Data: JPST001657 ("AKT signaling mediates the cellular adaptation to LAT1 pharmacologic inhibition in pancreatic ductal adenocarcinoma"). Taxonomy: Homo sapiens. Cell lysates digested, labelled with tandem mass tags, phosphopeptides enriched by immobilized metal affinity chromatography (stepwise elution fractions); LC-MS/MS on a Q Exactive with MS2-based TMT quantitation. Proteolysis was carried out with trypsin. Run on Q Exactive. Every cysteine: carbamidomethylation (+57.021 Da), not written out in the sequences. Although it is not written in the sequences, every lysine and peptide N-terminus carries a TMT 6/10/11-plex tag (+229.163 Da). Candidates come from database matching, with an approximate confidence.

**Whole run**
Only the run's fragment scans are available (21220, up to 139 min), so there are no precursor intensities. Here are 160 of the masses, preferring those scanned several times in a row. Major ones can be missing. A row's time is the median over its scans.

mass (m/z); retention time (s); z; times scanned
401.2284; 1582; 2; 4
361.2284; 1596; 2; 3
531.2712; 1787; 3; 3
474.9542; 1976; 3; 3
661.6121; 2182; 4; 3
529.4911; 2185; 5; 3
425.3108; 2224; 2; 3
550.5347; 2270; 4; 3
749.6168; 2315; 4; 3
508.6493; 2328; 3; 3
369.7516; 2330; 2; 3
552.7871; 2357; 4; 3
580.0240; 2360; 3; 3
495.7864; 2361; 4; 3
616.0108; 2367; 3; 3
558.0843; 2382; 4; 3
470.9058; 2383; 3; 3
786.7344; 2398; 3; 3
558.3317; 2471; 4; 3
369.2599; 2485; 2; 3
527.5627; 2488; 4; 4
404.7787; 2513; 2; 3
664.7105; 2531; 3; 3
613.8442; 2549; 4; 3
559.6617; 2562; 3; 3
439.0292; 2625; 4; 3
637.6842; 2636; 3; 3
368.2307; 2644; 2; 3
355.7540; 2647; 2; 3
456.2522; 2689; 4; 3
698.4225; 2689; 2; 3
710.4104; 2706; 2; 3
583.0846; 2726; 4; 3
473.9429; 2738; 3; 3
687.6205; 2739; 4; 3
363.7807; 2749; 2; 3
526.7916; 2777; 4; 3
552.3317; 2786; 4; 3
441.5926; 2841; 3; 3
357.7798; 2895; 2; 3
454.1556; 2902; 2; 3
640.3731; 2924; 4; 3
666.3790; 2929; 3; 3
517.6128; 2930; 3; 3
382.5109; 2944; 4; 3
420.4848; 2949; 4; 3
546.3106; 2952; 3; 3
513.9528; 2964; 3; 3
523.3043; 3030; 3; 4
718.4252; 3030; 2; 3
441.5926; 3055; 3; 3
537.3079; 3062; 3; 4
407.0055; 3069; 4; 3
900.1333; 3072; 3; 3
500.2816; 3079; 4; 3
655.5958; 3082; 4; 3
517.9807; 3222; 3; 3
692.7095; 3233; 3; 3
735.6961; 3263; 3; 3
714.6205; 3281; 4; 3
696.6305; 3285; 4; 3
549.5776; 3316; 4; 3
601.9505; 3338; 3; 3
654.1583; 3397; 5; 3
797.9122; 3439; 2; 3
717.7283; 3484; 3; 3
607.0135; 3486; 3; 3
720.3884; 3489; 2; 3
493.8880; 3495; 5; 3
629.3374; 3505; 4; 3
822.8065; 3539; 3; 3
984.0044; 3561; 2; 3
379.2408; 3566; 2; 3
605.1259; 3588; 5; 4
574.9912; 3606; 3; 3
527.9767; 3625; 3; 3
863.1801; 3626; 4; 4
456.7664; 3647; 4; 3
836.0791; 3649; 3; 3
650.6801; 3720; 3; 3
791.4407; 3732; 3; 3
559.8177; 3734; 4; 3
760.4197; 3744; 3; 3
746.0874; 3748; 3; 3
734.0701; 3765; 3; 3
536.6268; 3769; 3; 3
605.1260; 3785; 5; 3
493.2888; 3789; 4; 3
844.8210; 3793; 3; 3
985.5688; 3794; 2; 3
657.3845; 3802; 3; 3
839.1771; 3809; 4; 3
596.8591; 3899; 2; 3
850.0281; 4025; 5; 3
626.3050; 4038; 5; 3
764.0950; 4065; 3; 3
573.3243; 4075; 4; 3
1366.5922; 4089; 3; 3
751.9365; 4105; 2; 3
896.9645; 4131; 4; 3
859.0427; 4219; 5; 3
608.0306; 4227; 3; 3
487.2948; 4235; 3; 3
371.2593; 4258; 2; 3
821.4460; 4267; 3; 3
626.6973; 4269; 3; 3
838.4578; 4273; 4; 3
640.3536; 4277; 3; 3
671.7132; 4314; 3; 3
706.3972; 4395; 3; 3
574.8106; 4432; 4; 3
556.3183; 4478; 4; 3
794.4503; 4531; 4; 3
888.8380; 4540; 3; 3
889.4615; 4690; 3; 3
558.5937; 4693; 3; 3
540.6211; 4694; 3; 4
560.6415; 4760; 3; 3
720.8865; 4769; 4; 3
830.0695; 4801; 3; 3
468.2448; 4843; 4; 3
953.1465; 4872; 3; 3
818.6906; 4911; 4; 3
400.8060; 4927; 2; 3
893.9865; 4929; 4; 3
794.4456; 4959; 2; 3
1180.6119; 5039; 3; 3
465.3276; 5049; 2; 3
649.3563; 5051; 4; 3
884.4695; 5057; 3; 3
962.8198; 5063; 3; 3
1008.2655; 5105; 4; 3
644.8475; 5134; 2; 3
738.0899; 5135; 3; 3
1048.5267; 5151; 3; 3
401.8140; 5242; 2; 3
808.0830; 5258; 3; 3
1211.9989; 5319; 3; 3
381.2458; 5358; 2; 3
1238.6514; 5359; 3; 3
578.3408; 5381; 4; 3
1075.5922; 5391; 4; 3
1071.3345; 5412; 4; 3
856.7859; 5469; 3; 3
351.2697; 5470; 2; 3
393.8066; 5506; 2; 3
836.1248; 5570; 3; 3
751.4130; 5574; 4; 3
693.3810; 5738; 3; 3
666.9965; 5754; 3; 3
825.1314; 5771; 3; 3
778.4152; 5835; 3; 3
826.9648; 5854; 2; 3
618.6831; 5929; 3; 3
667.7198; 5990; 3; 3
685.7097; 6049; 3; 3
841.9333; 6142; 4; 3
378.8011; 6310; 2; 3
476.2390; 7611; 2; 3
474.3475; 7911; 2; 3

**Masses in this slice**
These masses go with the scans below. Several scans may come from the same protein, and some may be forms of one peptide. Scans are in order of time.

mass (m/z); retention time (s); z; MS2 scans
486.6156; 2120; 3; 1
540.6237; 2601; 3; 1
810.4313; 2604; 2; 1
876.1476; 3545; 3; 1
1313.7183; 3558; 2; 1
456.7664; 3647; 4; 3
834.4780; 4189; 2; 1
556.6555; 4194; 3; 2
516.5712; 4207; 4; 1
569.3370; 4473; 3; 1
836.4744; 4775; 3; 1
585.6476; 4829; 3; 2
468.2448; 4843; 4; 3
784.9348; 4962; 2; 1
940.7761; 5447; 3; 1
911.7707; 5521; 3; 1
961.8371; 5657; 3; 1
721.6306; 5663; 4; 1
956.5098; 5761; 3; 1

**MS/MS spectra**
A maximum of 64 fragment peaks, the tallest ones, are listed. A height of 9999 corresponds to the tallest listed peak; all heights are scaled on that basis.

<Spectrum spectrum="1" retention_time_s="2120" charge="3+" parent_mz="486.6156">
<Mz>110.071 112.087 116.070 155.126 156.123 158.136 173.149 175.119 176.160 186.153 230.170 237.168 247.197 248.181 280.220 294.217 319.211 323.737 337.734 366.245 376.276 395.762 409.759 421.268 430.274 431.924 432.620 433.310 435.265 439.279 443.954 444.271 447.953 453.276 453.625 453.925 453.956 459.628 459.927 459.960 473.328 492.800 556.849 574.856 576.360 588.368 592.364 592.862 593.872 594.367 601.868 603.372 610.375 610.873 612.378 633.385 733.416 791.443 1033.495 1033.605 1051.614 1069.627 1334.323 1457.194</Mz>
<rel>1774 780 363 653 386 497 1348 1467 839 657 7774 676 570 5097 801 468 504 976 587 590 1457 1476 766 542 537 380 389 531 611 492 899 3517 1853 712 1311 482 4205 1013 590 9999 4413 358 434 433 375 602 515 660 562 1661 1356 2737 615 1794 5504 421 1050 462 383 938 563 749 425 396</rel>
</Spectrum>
Peak identities:
* 230.170 = cleaved tag
* 473.328 = y2
* 453.956 = precursor-H3PO4^3+
* 444.271 = b5-H3PO4^2+
* 376.276 = y1
* 409.759 = b4^2+
* 237.168 = y2^2+
* 366.245 = b3^2+
* 337.734 = b2^2+
* 294.217 = b1^2+
* 492.800 = b6-H3PO4^2+
First choice: KSGSS[+79.9663]PK [0.98]
Protein: Bcl-2-associated transcription factor 1 (BCLAF1, Q9NYF8)

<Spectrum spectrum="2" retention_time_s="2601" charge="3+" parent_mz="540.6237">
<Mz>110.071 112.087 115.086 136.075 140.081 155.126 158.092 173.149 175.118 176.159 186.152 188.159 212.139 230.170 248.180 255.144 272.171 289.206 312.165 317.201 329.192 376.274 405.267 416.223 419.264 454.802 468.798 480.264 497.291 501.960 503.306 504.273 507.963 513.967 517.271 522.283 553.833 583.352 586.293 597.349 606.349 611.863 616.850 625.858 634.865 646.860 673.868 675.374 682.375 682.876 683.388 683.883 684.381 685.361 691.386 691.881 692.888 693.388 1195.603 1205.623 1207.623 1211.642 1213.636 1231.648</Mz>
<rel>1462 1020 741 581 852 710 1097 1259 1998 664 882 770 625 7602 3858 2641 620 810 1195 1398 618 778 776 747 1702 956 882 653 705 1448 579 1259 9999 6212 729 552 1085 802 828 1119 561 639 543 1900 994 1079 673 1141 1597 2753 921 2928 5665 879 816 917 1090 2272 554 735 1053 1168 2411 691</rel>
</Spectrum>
Peak identities:
* 507.963 = precursor-H3PO4^3+
* 230.170 = cleaved tag
* 255.144 = y2-NH3
* 175.118 = y1
* 625.858 = b8-H3PO4^2+
* 419.264 = b3^2+
* 317.201 = b1
* 312.165 = y3-NH3
* 597.349 = b7-H3PO4^2+
* 158.092 = y1-NH3
* 553.833 = b6-H3PO4^2+
* 112.087 = imm(R-NH3)
* 468.798 = b4^2+
* 685.361 = y7-H3PO4
* 586.293 = y6-H3PO4
* 289.206 = a1
* 416.223 = y4
* 517.271 = y5
* 480.264 = b2
* 272.171 = y2
* 329.192 = y3
* 136.075 = imm(Y)
* 503.306 = b5-H3PO4^2+
First choice: SYKVS[+79.9663]TSGPR [0.98]
Protein: Keratin, type II cytoskeletal 8 (KRT8, P05787) (or a close relative)

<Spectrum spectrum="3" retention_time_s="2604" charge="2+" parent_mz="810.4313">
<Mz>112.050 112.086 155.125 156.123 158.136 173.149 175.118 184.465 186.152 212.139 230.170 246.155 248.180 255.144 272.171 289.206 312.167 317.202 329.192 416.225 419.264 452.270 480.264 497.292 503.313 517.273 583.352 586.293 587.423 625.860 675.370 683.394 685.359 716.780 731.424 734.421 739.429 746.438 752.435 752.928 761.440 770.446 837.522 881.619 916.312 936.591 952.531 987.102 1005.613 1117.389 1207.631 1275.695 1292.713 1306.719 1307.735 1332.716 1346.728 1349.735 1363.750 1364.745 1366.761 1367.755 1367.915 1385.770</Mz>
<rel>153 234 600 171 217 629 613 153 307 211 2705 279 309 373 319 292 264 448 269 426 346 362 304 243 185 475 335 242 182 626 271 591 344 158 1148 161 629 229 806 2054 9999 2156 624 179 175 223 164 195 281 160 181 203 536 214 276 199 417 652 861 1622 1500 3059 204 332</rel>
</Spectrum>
Same neutral mass as scan 2, in a different charge state and at about the same time. Shared peaks include that scan's b1, b2, y1, y2, y3, y4 and y5.
Peak identities:
* 761.440 = precursor-H3PO4^2+
* 230.170 = cleaved tag
* 625.860 = b8-H3PO4^2+
* 837.522 = b3
* 175.118 = y1
* 517.273 = y5
* 317.202 = b1
* 416.225 = y4
* 255.144 = y2-NH3
* 452.270 = a2
* 685.359 = y7-H3PO4
* 272.171 = y2
* 480.264 = b2
* 289.206 = a1
* 1005.613 = b5-H3PO4
* 329.192 = y3
* 312.167 = y3-NH3
* 586.293 = y6-H3PO4
* 112.086 = imm(R-NH3)
* 936.591 = b4
* 503.313 = b5-H3PO4^2+
First choice: SYKVS[+79.9663]TSGPR [0.99]
Protein: Keratin, type II cytoskeletal 8 (KRT8, P05787) (or a close relative)

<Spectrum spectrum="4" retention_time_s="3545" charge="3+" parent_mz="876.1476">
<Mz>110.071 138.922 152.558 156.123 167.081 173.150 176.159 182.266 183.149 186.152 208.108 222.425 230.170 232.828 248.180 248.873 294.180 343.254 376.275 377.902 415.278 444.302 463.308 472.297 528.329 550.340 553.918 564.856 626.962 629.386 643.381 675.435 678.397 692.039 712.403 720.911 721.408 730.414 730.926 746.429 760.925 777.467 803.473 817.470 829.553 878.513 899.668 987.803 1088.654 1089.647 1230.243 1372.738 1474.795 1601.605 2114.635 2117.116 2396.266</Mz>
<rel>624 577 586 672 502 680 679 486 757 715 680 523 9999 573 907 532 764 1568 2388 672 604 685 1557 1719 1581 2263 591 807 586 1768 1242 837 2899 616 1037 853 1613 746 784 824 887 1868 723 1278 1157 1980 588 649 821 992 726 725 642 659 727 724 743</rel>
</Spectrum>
Peak identities:
* 230.170 = cleaved tag
* 678.397 = y4
* 376.275 = y1
* 550.340 = y3
* 878.513 = y6
* 777.467 = y5
* 472.297 = b2
* 528.329 = b5^2+
* 343.254 = b1
* 463.308 = y2
* 829.553 = b3
* 720.911 = b9-H3PO4^2+
* 1088.654 = y8
* 444.302 = a2
* 415.278 = b3^2+
First choice: LEKPETQSS[+79.9663]PITVQSSK [0.75] / LEKPETQS[+79.9663]SPITVQSSK [0.15] / LEKPET[+79.9663]QSSPITVQSSK [0.10]
The peaks do not settle the modification site.
Protein: Integrator complex subunit 12 (INTS12, Q96CB8)

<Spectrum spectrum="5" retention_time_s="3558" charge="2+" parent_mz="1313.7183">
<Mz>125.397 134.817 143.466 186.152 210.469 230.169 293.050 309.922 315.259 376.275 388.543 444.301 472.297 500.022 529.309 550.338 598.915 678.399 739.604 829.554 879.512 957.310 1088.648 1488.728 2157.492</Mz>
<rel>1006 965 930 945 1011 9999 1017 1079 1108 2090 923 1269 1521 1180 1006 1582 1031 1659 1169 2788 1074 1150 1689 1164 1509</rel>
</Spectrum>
Peak identities:
* 230.169 = cleaved tag
* 829.554 = b3
* 376.275 = y1
* 1088.648 = y8
* 678.399 = y4
* 550.338 = y3
* 472.297 = b2
* 444.301 = a2
* 315.259 = a1
First choice: LEKPETQSS[+79.9663]PITVQSSK [0.70] / LEKPETQS[+79.9663]SPITVQSSK [0.10] / LEKPET[+79.9663]QSSPITVQSSK [0.10]
The peaks do not settle the modification site.
Protein: Integrator complex subunit 12 (INTS12, Q96CB8)

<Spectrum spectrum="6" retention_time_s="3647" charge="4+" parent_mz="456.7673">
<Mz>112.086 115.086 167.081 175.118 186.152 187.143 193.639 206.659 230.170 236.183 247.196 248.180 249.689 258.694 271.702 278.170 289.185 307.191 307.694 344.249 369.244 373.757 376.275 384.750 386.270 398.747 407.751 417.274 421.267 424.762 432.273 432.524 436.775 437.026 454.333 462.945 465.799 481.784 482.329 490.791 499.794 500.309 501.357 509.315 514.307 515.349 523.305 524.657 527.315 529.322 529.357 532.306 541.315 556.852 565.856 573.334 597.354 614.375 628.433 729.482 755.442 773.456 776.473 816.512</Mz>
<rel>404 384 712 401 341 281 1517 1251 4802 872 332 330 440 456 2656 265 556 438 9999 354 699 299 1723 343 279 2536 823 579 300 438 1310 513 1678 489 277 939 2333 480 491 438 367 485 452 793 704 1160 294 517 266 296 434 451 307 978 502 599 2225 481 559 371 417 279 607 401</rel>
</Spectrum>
Peak identities:
* 307.694 = b3^2+
* 230.170 = cleaved tag
* 398.747 = b5-H3PO4^2+
* 465.799 = y6^2+
* 597.354 = b3-NH3
* 376.275 = y1
* 193.639 = b1^2+
* 432.273 = precursor-H3PO4^4+
* 515.349 = y2-NH3
* 556.852 = y8-H3PO4^2+
* 417.274 = y5^2+
* 628.433 = y3-NH3
* 432.524 = precursor-H3PO4^4+ 13C
* 482.329 = b2-NH3
* 500.309 = y7-H3PO4^2+
* 614.375 = b3
* 490.791 = b7-H3PO4^2+
* 112.086 = imm(R-NH3)
* 816.512 = y5-NH3
* 729.482 = y4-NH3
* 541.315 = b8-H3PO4^2+
* 373.757 = y4^2+
* 386.270 = b1
First choice: RIDIS[+79.9663]PSTLRK [0.99]
Protein: Bcl-2-associated transcription factor 1 (BCLAF1, Q9NYF8)

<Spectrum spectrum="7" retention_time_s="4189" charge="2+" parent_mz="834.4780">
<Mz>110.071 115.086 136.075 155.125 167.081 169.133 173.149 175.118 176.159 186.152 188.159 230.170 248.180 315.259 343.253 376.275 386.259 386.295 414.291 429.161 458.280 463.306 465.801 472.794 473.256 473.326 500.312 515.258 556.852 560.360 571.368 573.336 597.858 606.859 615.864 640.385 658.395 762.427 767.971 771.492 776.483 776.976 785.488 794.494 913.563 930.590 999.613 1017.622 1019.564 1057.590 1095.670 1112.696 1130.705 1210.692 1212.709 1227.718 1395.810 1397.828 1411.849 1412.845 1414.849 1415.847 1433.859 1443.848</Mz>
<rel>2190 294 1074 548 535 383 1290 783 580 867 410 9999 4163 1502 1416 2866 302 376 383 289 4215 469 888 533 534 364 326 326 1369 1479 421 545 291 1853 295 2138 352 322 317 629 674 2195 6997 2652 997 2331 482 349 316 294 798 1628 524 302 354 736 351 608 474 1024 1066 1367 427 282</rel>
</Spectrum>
Compared with scan 6, this peptide measures about 156.10 Da lighter. The peaks in common include that scan's y1 and y6^2+. Moved by the same mass: scan 6's b3 to 458.280 (b2 here).
Peak identities:
* 230.170 = cleaved tag
* 785.488 = precursor-H3PO4^2+
* 458.280 = b2
* 376.275 = y1
* 930.590 = y6
* 640.385 = b4-H3PO4
* 1112.696 = y8-H3PO4
* 315.259 = a1
* 343.253 = b1
* 556.852 = y8-H3PO4^2+
* 913.563 = y6-NH3
* 465.801 = y6^2+
* 1227.718 = y9-H3PO4
* 999.613 = y7-H3PO4
* 571.368 = b3
* 500.312 = y7-H3PO4^2+
* 597.858 = b9-H3PO4^2+
First choice: IDIS[+79.9663]PSTLRK [0.99]
Protein: Bcl-2-associated transcription factor 1 (BCLAF1, Q9NYF8)

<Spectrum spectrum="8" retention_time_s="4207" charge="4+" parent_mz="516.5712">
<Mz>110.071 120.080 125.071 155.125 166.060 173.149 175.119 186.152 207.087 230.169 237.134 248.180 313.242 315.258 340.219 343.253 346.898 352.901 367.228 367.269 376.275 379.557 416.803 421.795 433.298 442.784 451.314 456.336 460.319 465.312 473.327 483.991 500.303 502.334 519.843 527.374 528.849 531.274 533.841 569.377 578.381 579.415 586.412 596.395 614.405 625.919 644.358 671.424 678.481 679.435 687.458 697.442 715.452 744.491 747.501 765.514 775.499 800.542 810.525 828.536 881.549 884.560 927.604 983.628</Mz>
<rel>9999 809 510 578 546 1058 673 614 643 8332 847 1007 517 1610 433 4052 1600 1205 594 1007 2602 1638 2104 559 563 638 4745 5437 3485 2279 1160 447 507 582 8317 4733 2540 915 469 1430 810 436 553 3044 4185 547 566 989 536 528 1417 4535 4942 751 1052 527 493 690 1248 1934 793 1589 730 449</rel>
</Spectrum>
Peak identities:
* 110.071 = imm(H)
* 230.169 = cleaved tag
* 519.843 = y5-H3PO4^2+
* 456.336 = b2
* 715.452 = b5
* 451.314 = y4-H3PO4^2+
* 527.374 = b3
* 697.442 = b5-H2O
* 614.405 = b4
* 343.253 = b1
* 596.395 = b4-H2O
* 376.275 = y1
* 416.803 = y3^2+
* 828.536 = b6
* 379.557 = y5^3+
* 315.258 = a1
* 569.377 = y6-H3PO4^2+
* 687.458 = a5
* 810.525 = b6-H2O
* 367.269 = y2^2+
* 237.134 = internal VH
* 927.604 = b7
* 800.542 = a6
* 586.412 = a4
* 625.919 = y7-H3PO4^2+
* 500.303 = y4^2+
First choice: LLASTLVHS[+79.9663]VKK [0.99]
Protein: Bcl-2-associated transcription factor 1 (BCLAF1, Q9NYF8)

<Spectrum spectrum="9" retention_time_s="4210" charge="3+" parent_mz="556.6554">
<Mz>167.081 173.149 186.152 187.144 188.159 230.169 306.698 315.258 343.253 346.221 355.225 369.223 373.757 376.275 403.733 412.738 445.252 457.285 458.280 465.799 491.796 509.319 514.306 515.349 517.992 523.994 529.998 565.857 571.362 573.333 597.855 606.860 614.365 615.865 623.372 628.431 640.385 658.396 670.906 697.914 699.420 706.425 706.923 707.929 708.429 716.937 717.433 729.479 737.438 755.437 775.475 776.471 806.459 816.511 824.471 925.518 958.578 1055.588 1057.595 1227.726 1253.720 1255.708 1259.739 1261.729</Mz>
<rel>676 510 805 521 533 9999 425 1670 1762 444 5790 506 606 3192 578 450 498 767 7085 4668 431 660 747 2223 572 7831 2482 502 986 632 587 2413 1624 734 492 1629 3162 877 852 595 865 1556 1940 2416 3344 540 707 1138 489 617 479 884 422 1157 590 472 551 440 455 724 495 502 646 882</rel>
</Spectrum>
The same neutral mass as scan 7, at another charge and at about the same time. Shared peaks include scan 7's b1, b2, b3, y1 and y6^2+.
Peak identities:
* 230.169 = cleaved tag
* 523.994 = precursor-H3PO4^3+
* 458.280 = b2
* 465.799 = y6^2+
* 376.275 = y1
* 640.385 = b4-H3PO4
* 515.349 = y2-NH3
* 343.253 = b1
* 315.258 = a1
* 628.431 = y3-NH3
* 614.365 = y9-H3PO4^2+
* 816.511 = y5-NH3
* 729.479 = y4-NH3
* 571.362 = b3
* 457.285 = y6-NH3^2+
* 1227.726 = y9-H3PO4
* 373.757 = y4^2+
* 824.471 = b6-H3PO4
* 597.855 = b9-H3PO4^2+
* 737.438 = b5-H3PO4
* 925.518 = b7-H3PO4
First choice: IDIS[+79.9663]PSTLRK [0.99]
Protein: Bcl-2-associated transcription factor 1 (BCLAF1, Q9NYF8)

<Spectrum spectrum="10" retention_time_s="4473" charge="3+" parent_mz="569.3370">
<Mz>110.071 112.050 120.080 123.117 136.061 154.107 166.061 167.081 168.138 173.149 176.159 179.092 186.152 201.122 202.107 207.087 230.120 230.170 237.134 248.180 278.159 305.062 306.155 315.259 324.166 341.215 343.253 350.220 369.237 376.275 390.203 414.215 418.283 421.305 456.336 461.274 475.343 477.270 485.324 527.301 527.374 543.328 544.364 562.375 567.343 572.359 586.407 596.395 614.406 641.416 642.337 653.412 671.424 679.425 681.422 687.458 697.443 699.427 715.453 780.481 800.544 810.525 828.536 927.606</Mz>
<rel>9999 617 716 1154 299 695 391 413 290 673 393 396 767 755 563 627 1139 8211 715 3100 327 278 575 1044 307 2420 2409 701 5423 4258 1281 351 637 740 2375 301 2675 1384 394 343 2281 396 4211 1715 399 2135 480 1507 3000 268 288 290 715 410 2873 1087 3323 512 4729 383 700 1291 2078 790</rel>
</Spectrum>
Relative to scan 8, the neutral mass is about 357.27 Da lighter. Recurring here: scan 8's b1, b2, b3, b4, b5, b6, b7 and y1.
Peak identities:
* 110.071 = imm(H)
* 230.170 = cleaved tag
* 715.453 = b5
* 376.275 = y1
* 544.364 = y3-H3PO4
* 697.443 = b5-H2O
* 614.406 = b4
* 681.422 = y4-H3PO4
* 475.343 = y2
* 341.215 = y4-H3PO4^2+
* 343.253 = b1
* 456.336 = b2
* 527.374 = b3
* 828.536 = b6
* 596.395 = b4-H2O
* 810.525 = b6-H2O
* 390.203 = y4^2+
* 687.458 = a5
* 315.259 = a1
* 927.606 = b7
* 237.134 = internal VH
* 350.220 = internal LVH
* 800.544 = a6
* 586.407 = a4
* 567.343 = b9-H3PO4^2+
* 642.337 = y3
* 305.062 = internal HS[+79.9663]
First choice: LLASTLVHS[+79.9663]VK [0.99]
Protein: Bcl-2-associated transcription factor 1 (BCLAF1, Q9NYF8)

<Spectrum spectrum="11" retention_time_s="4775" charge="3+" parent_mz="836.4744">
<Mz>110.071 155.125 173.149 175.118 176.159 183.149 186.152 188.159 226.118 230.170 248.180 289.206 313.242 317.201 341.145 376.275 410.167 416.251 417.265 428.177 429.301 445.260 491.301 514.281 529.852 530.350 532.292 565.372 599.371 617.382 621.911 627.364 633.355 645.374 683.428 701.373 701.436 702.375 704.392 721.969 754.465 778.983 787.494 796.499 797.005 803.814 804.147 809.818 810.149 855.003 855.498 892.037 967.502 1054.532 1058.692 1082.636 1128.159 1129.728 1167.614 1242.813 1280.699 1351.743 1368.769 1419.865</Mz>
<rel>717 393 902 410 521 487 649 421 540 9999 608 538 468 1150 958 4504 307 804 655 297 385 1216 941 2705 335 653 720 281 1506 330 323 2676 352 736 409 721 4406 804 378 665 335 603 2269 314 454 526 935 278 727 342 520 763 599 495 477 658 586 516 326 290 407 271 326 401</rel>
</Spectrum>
Peak identities:
* 230.170 = cleaved tag
* 376.275 = y1
* 701.436 = y4
* 514.281 = b3-H3PO4
* 627.364 = b4-H3PO4
* 445.260 = b2
* 317.201 = b1
* 341.145 = internal PGAD
* 491.301 = y2
* 804.147 = precursor-H3PO4^3+ 13C
* 892.037 = y13^2+
* 721.969 = y9^2+
* 417.265 = a2
* 967.502 = b8-H3PO4
* 226.118 = internal PGA
* 289.206 = a1
* 803.814 = precursor-H3PO4^3+
* 855.498 = b13-H3PO4^2+ 13C
* 1129.728 = y6
* 1054.532 = b9-H3PO4
* 1058.692 = y5
* 683.428 = y4-H2O
* 1280.699 = b11-H3PO4
* 429.301 = internal AK
* 855.003 = b13-H3PO4^2+
* 529.852 = y5^2+
* 1167.614 = b10-H3PO4
* 621.911 = y7^2+
* 428.177 = internal PGADS
* 1242.813 = y7
* 565.372 = y6^2+
* 1351.743 = b12-H3PO4
First choice: SQS[+79.9663]LPGADSLLAKPIDK [0.85] / SQSLPGADS[+79.9663]LLAKPIDK [0.15]
The peaks do not settle the modification site.
Protein: Transformation/transcription domain-associated protein (TRRAP, Q9Y4A5)

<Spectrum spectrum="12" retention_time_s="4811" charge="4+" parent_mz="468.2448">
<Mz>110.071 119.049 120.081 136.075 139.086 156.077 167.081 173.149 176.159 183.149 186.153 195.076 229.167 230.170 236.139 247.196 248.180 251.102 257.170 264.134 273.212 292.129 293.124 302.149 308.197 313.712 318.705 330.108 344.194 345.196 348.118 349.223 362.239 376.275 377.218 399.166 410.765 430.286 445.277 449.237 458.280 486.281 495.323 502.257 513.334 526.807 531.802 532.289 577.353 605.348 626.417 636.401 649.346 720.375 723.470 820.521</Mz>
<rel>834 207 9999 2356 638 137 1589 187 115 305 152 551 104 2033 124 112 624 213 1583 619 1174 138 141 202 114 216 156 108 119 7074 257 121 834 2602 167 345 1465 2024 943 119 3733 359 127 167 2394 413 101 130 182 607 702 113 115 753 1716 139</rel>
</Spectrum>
Peak identities:
* 120.081 = imm(F)
* 345.196 = b1
* 458.280 = b2
* 376.275 = y1
* 513.334 = y2
* 136.075 = imm(Y)
* 230.170 = cleaved tag
* 430.286 = a2
* 723.470 = y4
* 257.170 = y2^2+
* 410.765 = y5^2+
* 445.277 = y6-H3PO4^2+
* 110.071 = imm(H)
* 362.239 = y4^2+
* 720.375 = b4
* 626.417 = y3
* 605.348 = b3
* 526.807 = y7-H3PO4^2+
* 313.712 = y3^2+
* 577.353 = a3
* 820.521 = y5
* 495.323 = y2-H2O
* 308.197 = internal PPL
First choice: DLFDYS[+79.9663]PPLHK [0.99]
Protein: Bcl-2-associated transcription factor 1 (BCLAF1, Q9NYF8)

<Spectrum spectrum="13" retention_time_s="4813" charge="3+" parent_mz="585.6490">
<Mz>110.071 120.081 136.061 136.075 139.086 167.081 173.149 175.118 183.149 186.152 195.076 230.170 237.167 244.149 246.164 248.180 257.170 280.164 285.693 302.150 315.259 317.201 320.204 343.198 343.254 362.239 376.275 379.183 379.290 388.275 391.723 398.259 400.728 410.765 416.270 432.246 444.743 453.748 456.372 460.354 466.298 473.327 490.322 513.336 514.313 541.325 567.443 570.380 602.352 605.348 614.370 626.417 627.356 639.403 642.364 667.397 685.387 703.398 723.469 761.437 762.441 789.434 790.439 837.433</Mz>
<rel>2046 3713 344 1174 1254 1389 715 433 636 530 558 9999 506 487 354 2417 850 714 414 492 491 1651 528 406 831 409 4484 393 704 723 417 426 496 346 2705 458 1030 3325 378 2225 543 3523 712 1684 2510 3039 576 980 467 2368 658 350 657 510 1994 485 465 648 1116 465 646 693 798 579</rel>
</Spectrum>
Compared with scan 12, this peptide measures about 115.02 Da lighter. Shared peaks include scan 12's y1, y2, y2^2+, y3, y4, y4^2+ and y5^2+. Moved by the same mass: scan 12's b2 to 343.254 (b1 here), b3 to 490.322 (b2 here), b4 to 605.348 (b3 here).
Peak identities:
* 230.170 = cleaved tag
* 376.275 = y1
* 120.081 = imm(F)
* 605.348 = b3
* 110.071 = imm(H)
* 513.336 = y2
* 136.075 = imm(Y)
* 723.469 = y4
* 257.170 = y2^2+
* 343.254 = b1
* 490.322 = b2
* 837.433 = b5-H3PO4
* 315.259 = a1
* 362.239 = y4^2+
* 626.417 = y3
* 410.765 = y5^2+
First choice: LFDYS[+79.9663]PPLHK [0.95] / LFDY[+79.9663]SPPLHK [0.05]
The peaks do not settle the modification site.
Protein: Bcl-2-associated transcription factor 1 (BCLAF1, Q9NYF8)

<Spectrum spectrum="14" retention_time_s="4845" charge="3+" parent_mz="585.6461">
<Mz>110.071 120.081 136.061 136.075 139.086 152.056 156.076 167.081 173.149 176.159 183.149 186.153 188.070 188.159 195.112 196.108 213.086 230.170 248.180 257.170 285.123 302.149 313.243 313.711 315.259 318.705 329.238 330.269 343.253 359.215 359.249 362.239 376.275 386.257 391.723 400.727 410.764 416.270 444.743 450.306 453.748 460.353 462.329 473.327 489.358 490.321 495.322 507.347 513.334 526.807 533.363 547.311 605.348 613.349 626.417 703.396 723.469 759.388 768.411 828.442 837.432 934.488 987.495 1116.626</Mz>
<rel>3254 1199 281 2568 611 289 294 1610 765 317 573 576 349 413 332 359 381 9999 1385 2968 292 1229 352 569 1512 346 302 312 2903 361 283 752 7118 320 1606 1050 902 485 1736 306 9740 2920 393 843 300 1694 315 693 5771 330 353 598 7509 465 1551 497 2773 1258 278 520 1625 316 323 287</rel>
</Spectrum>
Same precursor as scan 13. The peaks in common include scan 13's b3, y1, y2, y2^2+, y3, y4, y4^2+ and y5^2+.
Peak identities:
* 230.170 = cleaved tag
* 605.348 = b3
* 376.275 = y1
* 513.334 = y2
* 110.071 = imm(H)
* 257.170 = y2^2+
* 343.253 = b1
* 723.469 = y4
* 136.075 = imm(Y)
* 490.321 = b2
* 837.432 = b5-H3PO4
* 626.417 = y3
* 315.259 = a1
* 120.081 = imm(F)
* 410.764 = y5^2+
* 362.239 = y4^2+
* 313.711 = y3^2+
* 462.329 = a2
* 195.112 = internal PP
* 526.807 = y7-H3PO4^2+
* 934.488 = b6-H3PO4
* 495.322 = y2-H2O
* 359.249 = y1-NH3
* 768.411 = b4
First choice: LFDYS[+79.9663]PPLHK [0.99]
Protein: Bcl-2-associated transcription factor 1 (BCLAF1, Q9NYF8)

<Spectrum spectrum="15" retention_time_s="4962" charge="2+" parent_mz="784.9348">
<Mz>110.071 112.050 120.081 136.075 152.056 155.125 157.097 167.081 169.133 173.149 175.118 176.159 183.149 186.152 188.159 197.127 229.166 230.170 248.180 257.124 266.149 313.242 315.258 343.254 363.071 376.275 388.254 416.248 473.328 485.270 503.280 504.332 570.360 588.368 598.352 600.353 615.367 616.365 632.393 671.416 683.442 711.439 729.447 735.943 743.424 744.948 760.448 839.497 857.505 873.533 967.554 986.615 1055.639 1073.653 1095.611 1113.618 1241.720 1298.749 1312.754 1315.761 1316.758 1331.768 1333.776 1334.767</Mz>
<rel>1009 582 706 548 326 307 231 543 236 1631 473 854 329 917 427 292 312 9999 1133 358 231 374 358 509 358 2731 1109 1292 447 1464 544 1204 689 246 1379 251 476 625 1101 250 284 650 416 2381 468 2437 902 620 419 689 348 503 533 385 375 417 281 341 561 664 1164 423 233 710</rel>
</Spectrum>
Peak identities:
* 230.170 = cleaved tag
* 376.275 = y1
* 735.943 = precursor-H3PO4^2+
* 485.270 = b2-H3PO4
* 598.352 = b3-H3PO4
* 416.248 = b1
* 504.332 = y2
* 388.254 = a1
* 632.393 = y3
* 760.448 = y4
* 873.533 = y5
* 711.439 = b4-H3PO4
* 839.497 = b5-H3PO4
* 1055.639 = y7-H3PO4
* 986.615 = y6
* 615.367 = y3-NH3
* 743.424 = y4-NH3
* 1095.611 = b7-H3PO4
* 967.554 = b6-H3PO4
First choice: WS[+79.9663]LLQQQK [0.99]
Protein: Keratin, type II cytoskeletal 8 (KRT8, P05787) (or a close relative)

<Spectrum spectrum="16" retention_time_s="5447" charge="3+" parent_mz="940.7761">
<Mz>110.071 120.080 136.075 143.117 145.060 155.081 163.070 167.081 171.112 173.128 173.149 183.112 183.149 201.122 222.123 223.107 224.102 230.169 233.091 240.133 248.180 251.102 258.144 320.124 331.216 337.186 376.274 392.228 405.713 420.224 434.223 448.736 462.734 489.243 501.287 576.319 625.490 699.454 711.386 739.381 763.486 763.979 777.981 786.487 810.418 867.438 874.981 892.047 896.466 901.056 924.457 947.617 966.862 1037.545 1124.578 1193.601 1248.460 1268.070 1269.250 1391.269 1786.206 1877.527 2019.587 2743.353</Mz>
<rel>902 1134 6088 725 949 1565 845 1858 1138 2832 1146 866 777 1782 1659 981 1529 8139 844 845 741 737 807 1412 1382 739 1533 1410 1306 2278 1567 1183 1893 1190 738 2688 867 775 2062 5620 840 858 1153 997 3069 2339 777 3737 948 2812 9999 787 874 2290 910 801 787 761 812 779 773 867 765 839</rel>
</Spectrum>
Peak identities:
* 924.457 = b8
* 230.169 = cleaved tag
* 136.075 = imm(Y)
* 739.381 = b5
* 810.418 = b6
* 576.319 = b4
* 867.438 = b7
* 1037.545 = b9
* 711.386 = a5
* 331.216 = b1
* 145.060 = y2-H2O
* 896.466 = a8
* 1124.578 = b10
* 163.070 = y2
* 258.144 = y3-H2O
* 1193.601 = b11-H2O
* 501.287 = b3-H2O
First choice: TTSGYAGGLSSAYGGLTS[+79.9663]PGLSYSLGS [0.45] / TTSGYAGGLSS[+79.9663]AYGGLTSPGLSYSLGS [0.15] / TTSGYAGGLSSAYGGLTSPGLS[+79.9663]YSLGS [0.10] / TTSGYAGGLSSAY[+79.9663]GGLTSPGLSYSLGS [0.10]
The peaks do not settle the modification site.
Protein: Keratin, type II cytoskeletal 8 (KRT8, P05787) (or a close relative), if the peptide is right

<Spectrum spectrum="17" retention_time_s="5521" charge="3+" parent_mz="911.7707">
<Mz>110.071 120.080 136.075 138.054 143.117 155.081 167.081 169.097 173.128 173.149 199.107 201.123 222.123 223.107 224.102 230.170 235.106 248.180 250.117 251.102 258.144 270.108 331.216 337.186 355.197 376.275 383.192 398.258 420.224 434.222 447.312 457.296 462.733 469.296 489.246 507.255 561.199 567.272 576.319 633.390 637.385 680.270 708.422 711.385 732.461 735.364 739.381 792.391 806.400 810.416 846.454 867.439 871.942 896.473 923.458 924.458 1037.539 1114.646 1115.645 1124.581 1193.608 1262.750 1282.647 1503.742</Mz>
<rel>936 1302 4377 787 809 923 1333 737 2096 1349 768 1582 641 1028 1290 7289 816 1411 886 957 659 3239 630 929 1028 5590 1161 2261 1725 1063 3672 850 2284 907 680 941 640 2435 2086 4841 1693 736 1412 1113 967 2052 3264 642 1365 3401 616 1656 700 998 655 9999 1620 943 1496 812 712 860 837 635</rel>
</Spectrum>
Peak identities:
* 924.458 = b8
* 230.170 = cleaved tag
* 136.075 = imm(Y)
* 810.416 = b6
* 739.381 = b5
* 576.319 = b4
* 867.439 = b7
* 1037.539 = b9
* 711.385 = a5
* 355.197 = internal PGLS
* 1282.647 = b12
* 1124.581 = b10
* 1193.608 = b11-H2O
* 258.144 = y3-H2O
* 331.216 = b1
First choice: TTSGYAGGLSSAYGGLTS[+79.9663]PGLSYSLG [0.55] / TTSGYAGGLSSAY[+79.9663]GGLTSPGLSYSLG [0.10] / TTSGYAGGLSSAYGGLT[+79.9663]SPGLSYSLG [0.10] / TTSGYAGGLSSAYGGLTSPGLSY[+79.9663]SLG [0.05]
The peaks do not settle the modification site.
Protein: Keratin, type II cytoskeletal 8 (KRT8, P05787) (or a close relative), if the peptide is right

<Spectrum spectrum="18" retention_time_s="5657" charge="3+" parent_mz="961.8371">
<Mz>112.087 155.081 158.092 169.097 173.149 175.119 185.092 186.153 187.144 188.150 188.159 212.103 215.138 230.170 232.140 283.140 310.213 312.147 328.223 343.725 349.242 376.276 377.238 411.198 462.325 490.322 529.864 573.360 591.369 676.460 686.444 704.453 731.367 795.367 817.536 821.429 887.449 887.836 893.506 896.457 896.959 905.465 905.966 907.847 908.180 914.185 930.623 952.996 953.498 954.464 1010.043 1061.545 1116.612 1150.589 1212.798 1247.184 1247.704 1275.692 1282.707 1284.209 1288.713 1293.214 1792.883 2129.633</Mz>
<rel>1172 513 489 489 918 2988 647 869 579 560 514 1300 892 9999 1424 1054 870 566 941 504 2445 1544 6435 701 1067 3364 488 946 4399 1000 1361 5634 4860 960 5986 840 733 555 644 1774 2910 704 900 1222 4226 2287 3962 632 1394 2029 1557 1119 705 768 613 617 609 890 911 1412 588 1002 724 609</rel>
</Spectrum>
Peak identities:
* 230.170 = cleaved tag
* 377.238 = b1
* 817.536 = b5
* 704.453 = b4
* 731.367 = y7-CH4SO
* 591.369 = b3
* 930.623 = b6
* 490.322 = b2
* 175.119 = y1
* 349.242 = a1
* 686.444 = b4-H2O
* 212.103 = y3^2+
* 112.087 = imm(R-NH3)
* 462.325 = a2
* 283.140 = internal PGGA
* 676.460 = a4
* 795.367 = y7
* 573.360 = b3-H2O
* 328.223 = internal ITL
* 310.213 = internal ITL-H2O
* 411.198 = internal PGGAQ
* 158.092 = y1-NH3
First choice: FITLLLPGGAQTAVRPGS[+79.9663]PSTSTM[+15.9949]R [0.65] / FITLLLPGGAQT[+79.9663]AVRPGSPSTSTM[+15.9949]R [0.20]
The peaks do not settle the modification site.
Protein: Transformation/transcription domain-associated protein (TRRAP, Q9Y4A5)

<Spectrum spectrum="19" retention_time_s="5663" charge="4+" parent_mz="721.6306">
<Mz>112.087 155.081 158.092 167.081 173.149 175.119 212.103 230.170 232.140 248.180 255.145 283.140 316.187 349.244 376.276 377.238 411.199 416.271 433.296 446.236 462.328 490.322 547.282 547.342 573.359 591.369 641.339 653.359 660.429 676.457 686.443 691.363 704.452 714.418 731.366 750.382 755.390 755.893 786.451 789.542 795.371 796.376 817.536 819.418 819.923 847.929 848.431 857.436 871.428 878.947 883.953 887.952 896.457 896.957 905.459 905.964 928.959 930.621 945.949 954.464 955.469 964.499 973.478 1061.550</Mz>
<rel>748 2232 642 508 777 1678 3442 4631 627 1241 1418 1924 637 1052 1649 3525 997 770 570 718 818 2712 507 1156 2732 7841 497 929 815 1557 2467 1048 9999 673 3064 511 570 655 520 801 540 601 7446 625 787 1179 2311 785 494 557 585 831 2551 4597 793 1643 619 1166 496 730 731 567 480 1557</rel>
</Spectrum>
Peak identities:
* 704.452 = b4
* 591.369 = b3
* 817.536 = b5
* 230.170 = cleaved tag
* 377.238 = b1
* 212.103 = y3^2+
* 731.366 = y7-CH4SO
* 573.359 = b3-H2O
* 490.322 = b2
* 686.443 = b4-H2O
* 155.081 = internal PG
* 283.140 = internal PGGA
* 175.119 = y1
* 676.457 = a4
* 930.621 = b6
* 349.244 = a1
* 411.199 = internal PGGAQ
* 462.328 = a2
* 789.542 = a5
* 112.087 = imm(R-NH3)
* 446.236 = y4-CH4SO
* 158.092 = y1-NH3
* 795.371 = y7
* 547.282 = y5-CH4SO
First choice: FITLLLPGGAQTAVRPGS[+79.9663]PSTSTM[+15.9949]R [0.65] / FITLLLPGGAQT[+79.9663]AVRPGSPSTSTM[+15.9949]R [0.15]
The peaks do not settle the modification site.
Protein: Transformation/transcription domain-associated protein (TRRAP, Q9Y4A5), if the peptide is right

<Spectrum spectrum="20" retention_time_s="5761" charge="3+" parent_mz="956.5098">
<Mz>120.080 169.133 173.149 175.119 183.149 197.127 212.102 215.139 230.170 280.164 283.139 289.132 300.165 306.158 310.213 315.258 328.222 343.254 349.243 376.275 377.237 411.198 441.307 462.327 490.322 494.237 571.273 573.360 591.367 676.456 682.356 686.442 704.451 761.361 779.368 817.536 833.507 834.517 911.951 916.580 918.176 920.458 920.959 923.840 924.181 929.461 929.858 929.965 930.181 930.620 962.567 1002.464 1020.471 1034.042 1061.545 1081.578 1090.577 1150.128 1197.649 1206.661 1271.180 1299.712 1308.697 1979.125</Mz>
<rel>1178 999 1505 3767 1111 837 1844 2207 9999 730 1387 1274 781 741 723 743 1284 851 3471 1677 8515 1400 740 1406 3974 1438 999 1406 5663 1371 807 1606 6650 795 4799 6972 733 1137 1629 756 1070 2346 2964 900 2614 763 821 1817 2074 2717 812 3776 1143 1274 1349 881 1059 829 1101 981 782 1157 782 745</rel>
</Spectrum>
Peak identities:
* 230.170 = cleaved tag
* 377.237 = b1
* 817.536 = b5
* 704.451 = b4
* 591.367 = b3
* 779.368 = y7
* 490.322 = b2
* 1002.464 = y10-H3PO4
* 175.119 = y1
* 349.243 = a1
* 920.959 = y19-H3PO4^2+ 13C
* 930.620 = b6
* 924.181 = precursor-H3PO4^3+ 13C
* 920.458 = y19-H3PO4^2+
* 215.139 = internal IT
* 212.102 = internal PGG
* 686.442 = b4-H2O
* 494.237 = y4
* 462.327 = a2
* 573.360 = b3-H2O
* 411.198 = internal PGGAQ
* 283.139 = internal PGGA
* 676.456 = a4
* 328.222 = internal ITL
* 289.132 = y2-NH3
* 120.080 = imm(F)
* 923.840 = precursor-H3PO4^3+
* 197.127 = internal IT-H2O
* 761.361 = y7-H2O
* 306.158 = y2
* 441.307 = internal ITLL
* 310.213 = internal ITL-H2O
First choice: FITLLLPGGAQTAVRPGS[+79.9663]PSTSTMR [0.85]
Protein: Transformation/transcription domain-associated protein (TRRAP, Q9Y4A5)

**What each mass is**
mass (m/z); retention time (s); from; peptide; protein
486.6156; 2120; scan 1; KSGSS[+79.9663]PK; BCLAF1
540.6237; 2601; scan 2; SYKVS[+79.9663]TSGPR; KRT8 (or a close relative)
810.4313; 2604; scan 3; SYKVS[+79.9663]TSGPR; KRT8 (or a close relative)
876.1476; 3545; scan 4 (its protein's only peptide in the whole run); LEKPETQSS[+79.9663]PITVQSSK (site uncertain); INTS12 (rests on one peptide)
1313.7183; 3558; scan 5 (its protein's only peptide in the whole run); LEKPETQSS[+79.9663]PITVQSSK (site uncertain); INTS12 (rests on one peptide)
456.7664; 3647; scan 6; RIDIS[+79.9663]PSTLRK; BCLAF1
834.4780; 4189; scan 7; IDIS[+79.9663]PSTLRK; BCLAF1
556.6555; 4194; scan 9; IDIS[+79.9663]PSTLRK; BCLAF1
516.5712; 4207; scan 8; LLASTLVHS[+79.9663]VKK; BCLAF1
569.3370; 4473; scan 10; LLASTLVHS[+79.9663]VK; BCLAF1
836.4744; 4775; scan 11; SQS[+79.9663]LPGADSLLAKPIDK (site uncertain); TRRAP
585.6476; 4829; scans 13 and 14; LFDYS[+79.9663]PPLHK; BCLAF1
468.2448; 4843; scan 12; DLFDYS[+79.9663]PPLHK; BCLAF1
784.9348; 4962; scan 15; WS[+79.9663]LLQQQK; KRT8 (or a close relative)
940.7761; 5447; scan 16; TTSGYAGGLSSAYGGLTS[+79.9663]PGLSYSLGS (only a guess); KRT8 (or a close relative), if the peptide is right
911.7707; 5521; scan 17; TTSGYAGGLSSAYGGLTS[+79.9663]PGLSYSLG (uncertain); KRT8 (or a close relative), if the peptide is right
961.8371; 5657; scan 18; FITLLLPGGAQTAVRPGS[+79.9663]PSTSTM[+15.9949]R (site uncertain); TRRAP
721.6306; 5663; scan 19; FITLLLPGGAQTAVRPGS[+79.9663]PSTSTM[+15.9949]R (uncertain); TRRAP, if the peptide is right
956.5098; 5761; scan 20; FITLLLPGGAQTAVRPGS[+79.9663]PSTSTMR; TRRAP

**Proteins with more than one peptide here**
- Scans 1, 6, 7, 8, 9, 10, 12, 13 and 14: 7 peptides of Bcl-2-associated transcription factor 1 (BCLAF1, Q9NYF8). These scans cover residues 507-517, 570-581, 654-664 and 880-886 of its 920 residues.
- Scans 2, 3 and 15: 2 peptides of Keratin, type II cytoskeletal 8 (KRT8, P05787). These scans cover residues 9-18 and 123-130 of its 483 residues. Scans 16 and 17 may belong here too.
- Scans 11, 18 and 20: 2 peptides of Transformation/transcription domain-associated protein (TRRAP, Q9Y4A5). These scans cover residues 1611-1635 and 2075-2091 of its 3859 residues. Scan 19 may belong here too.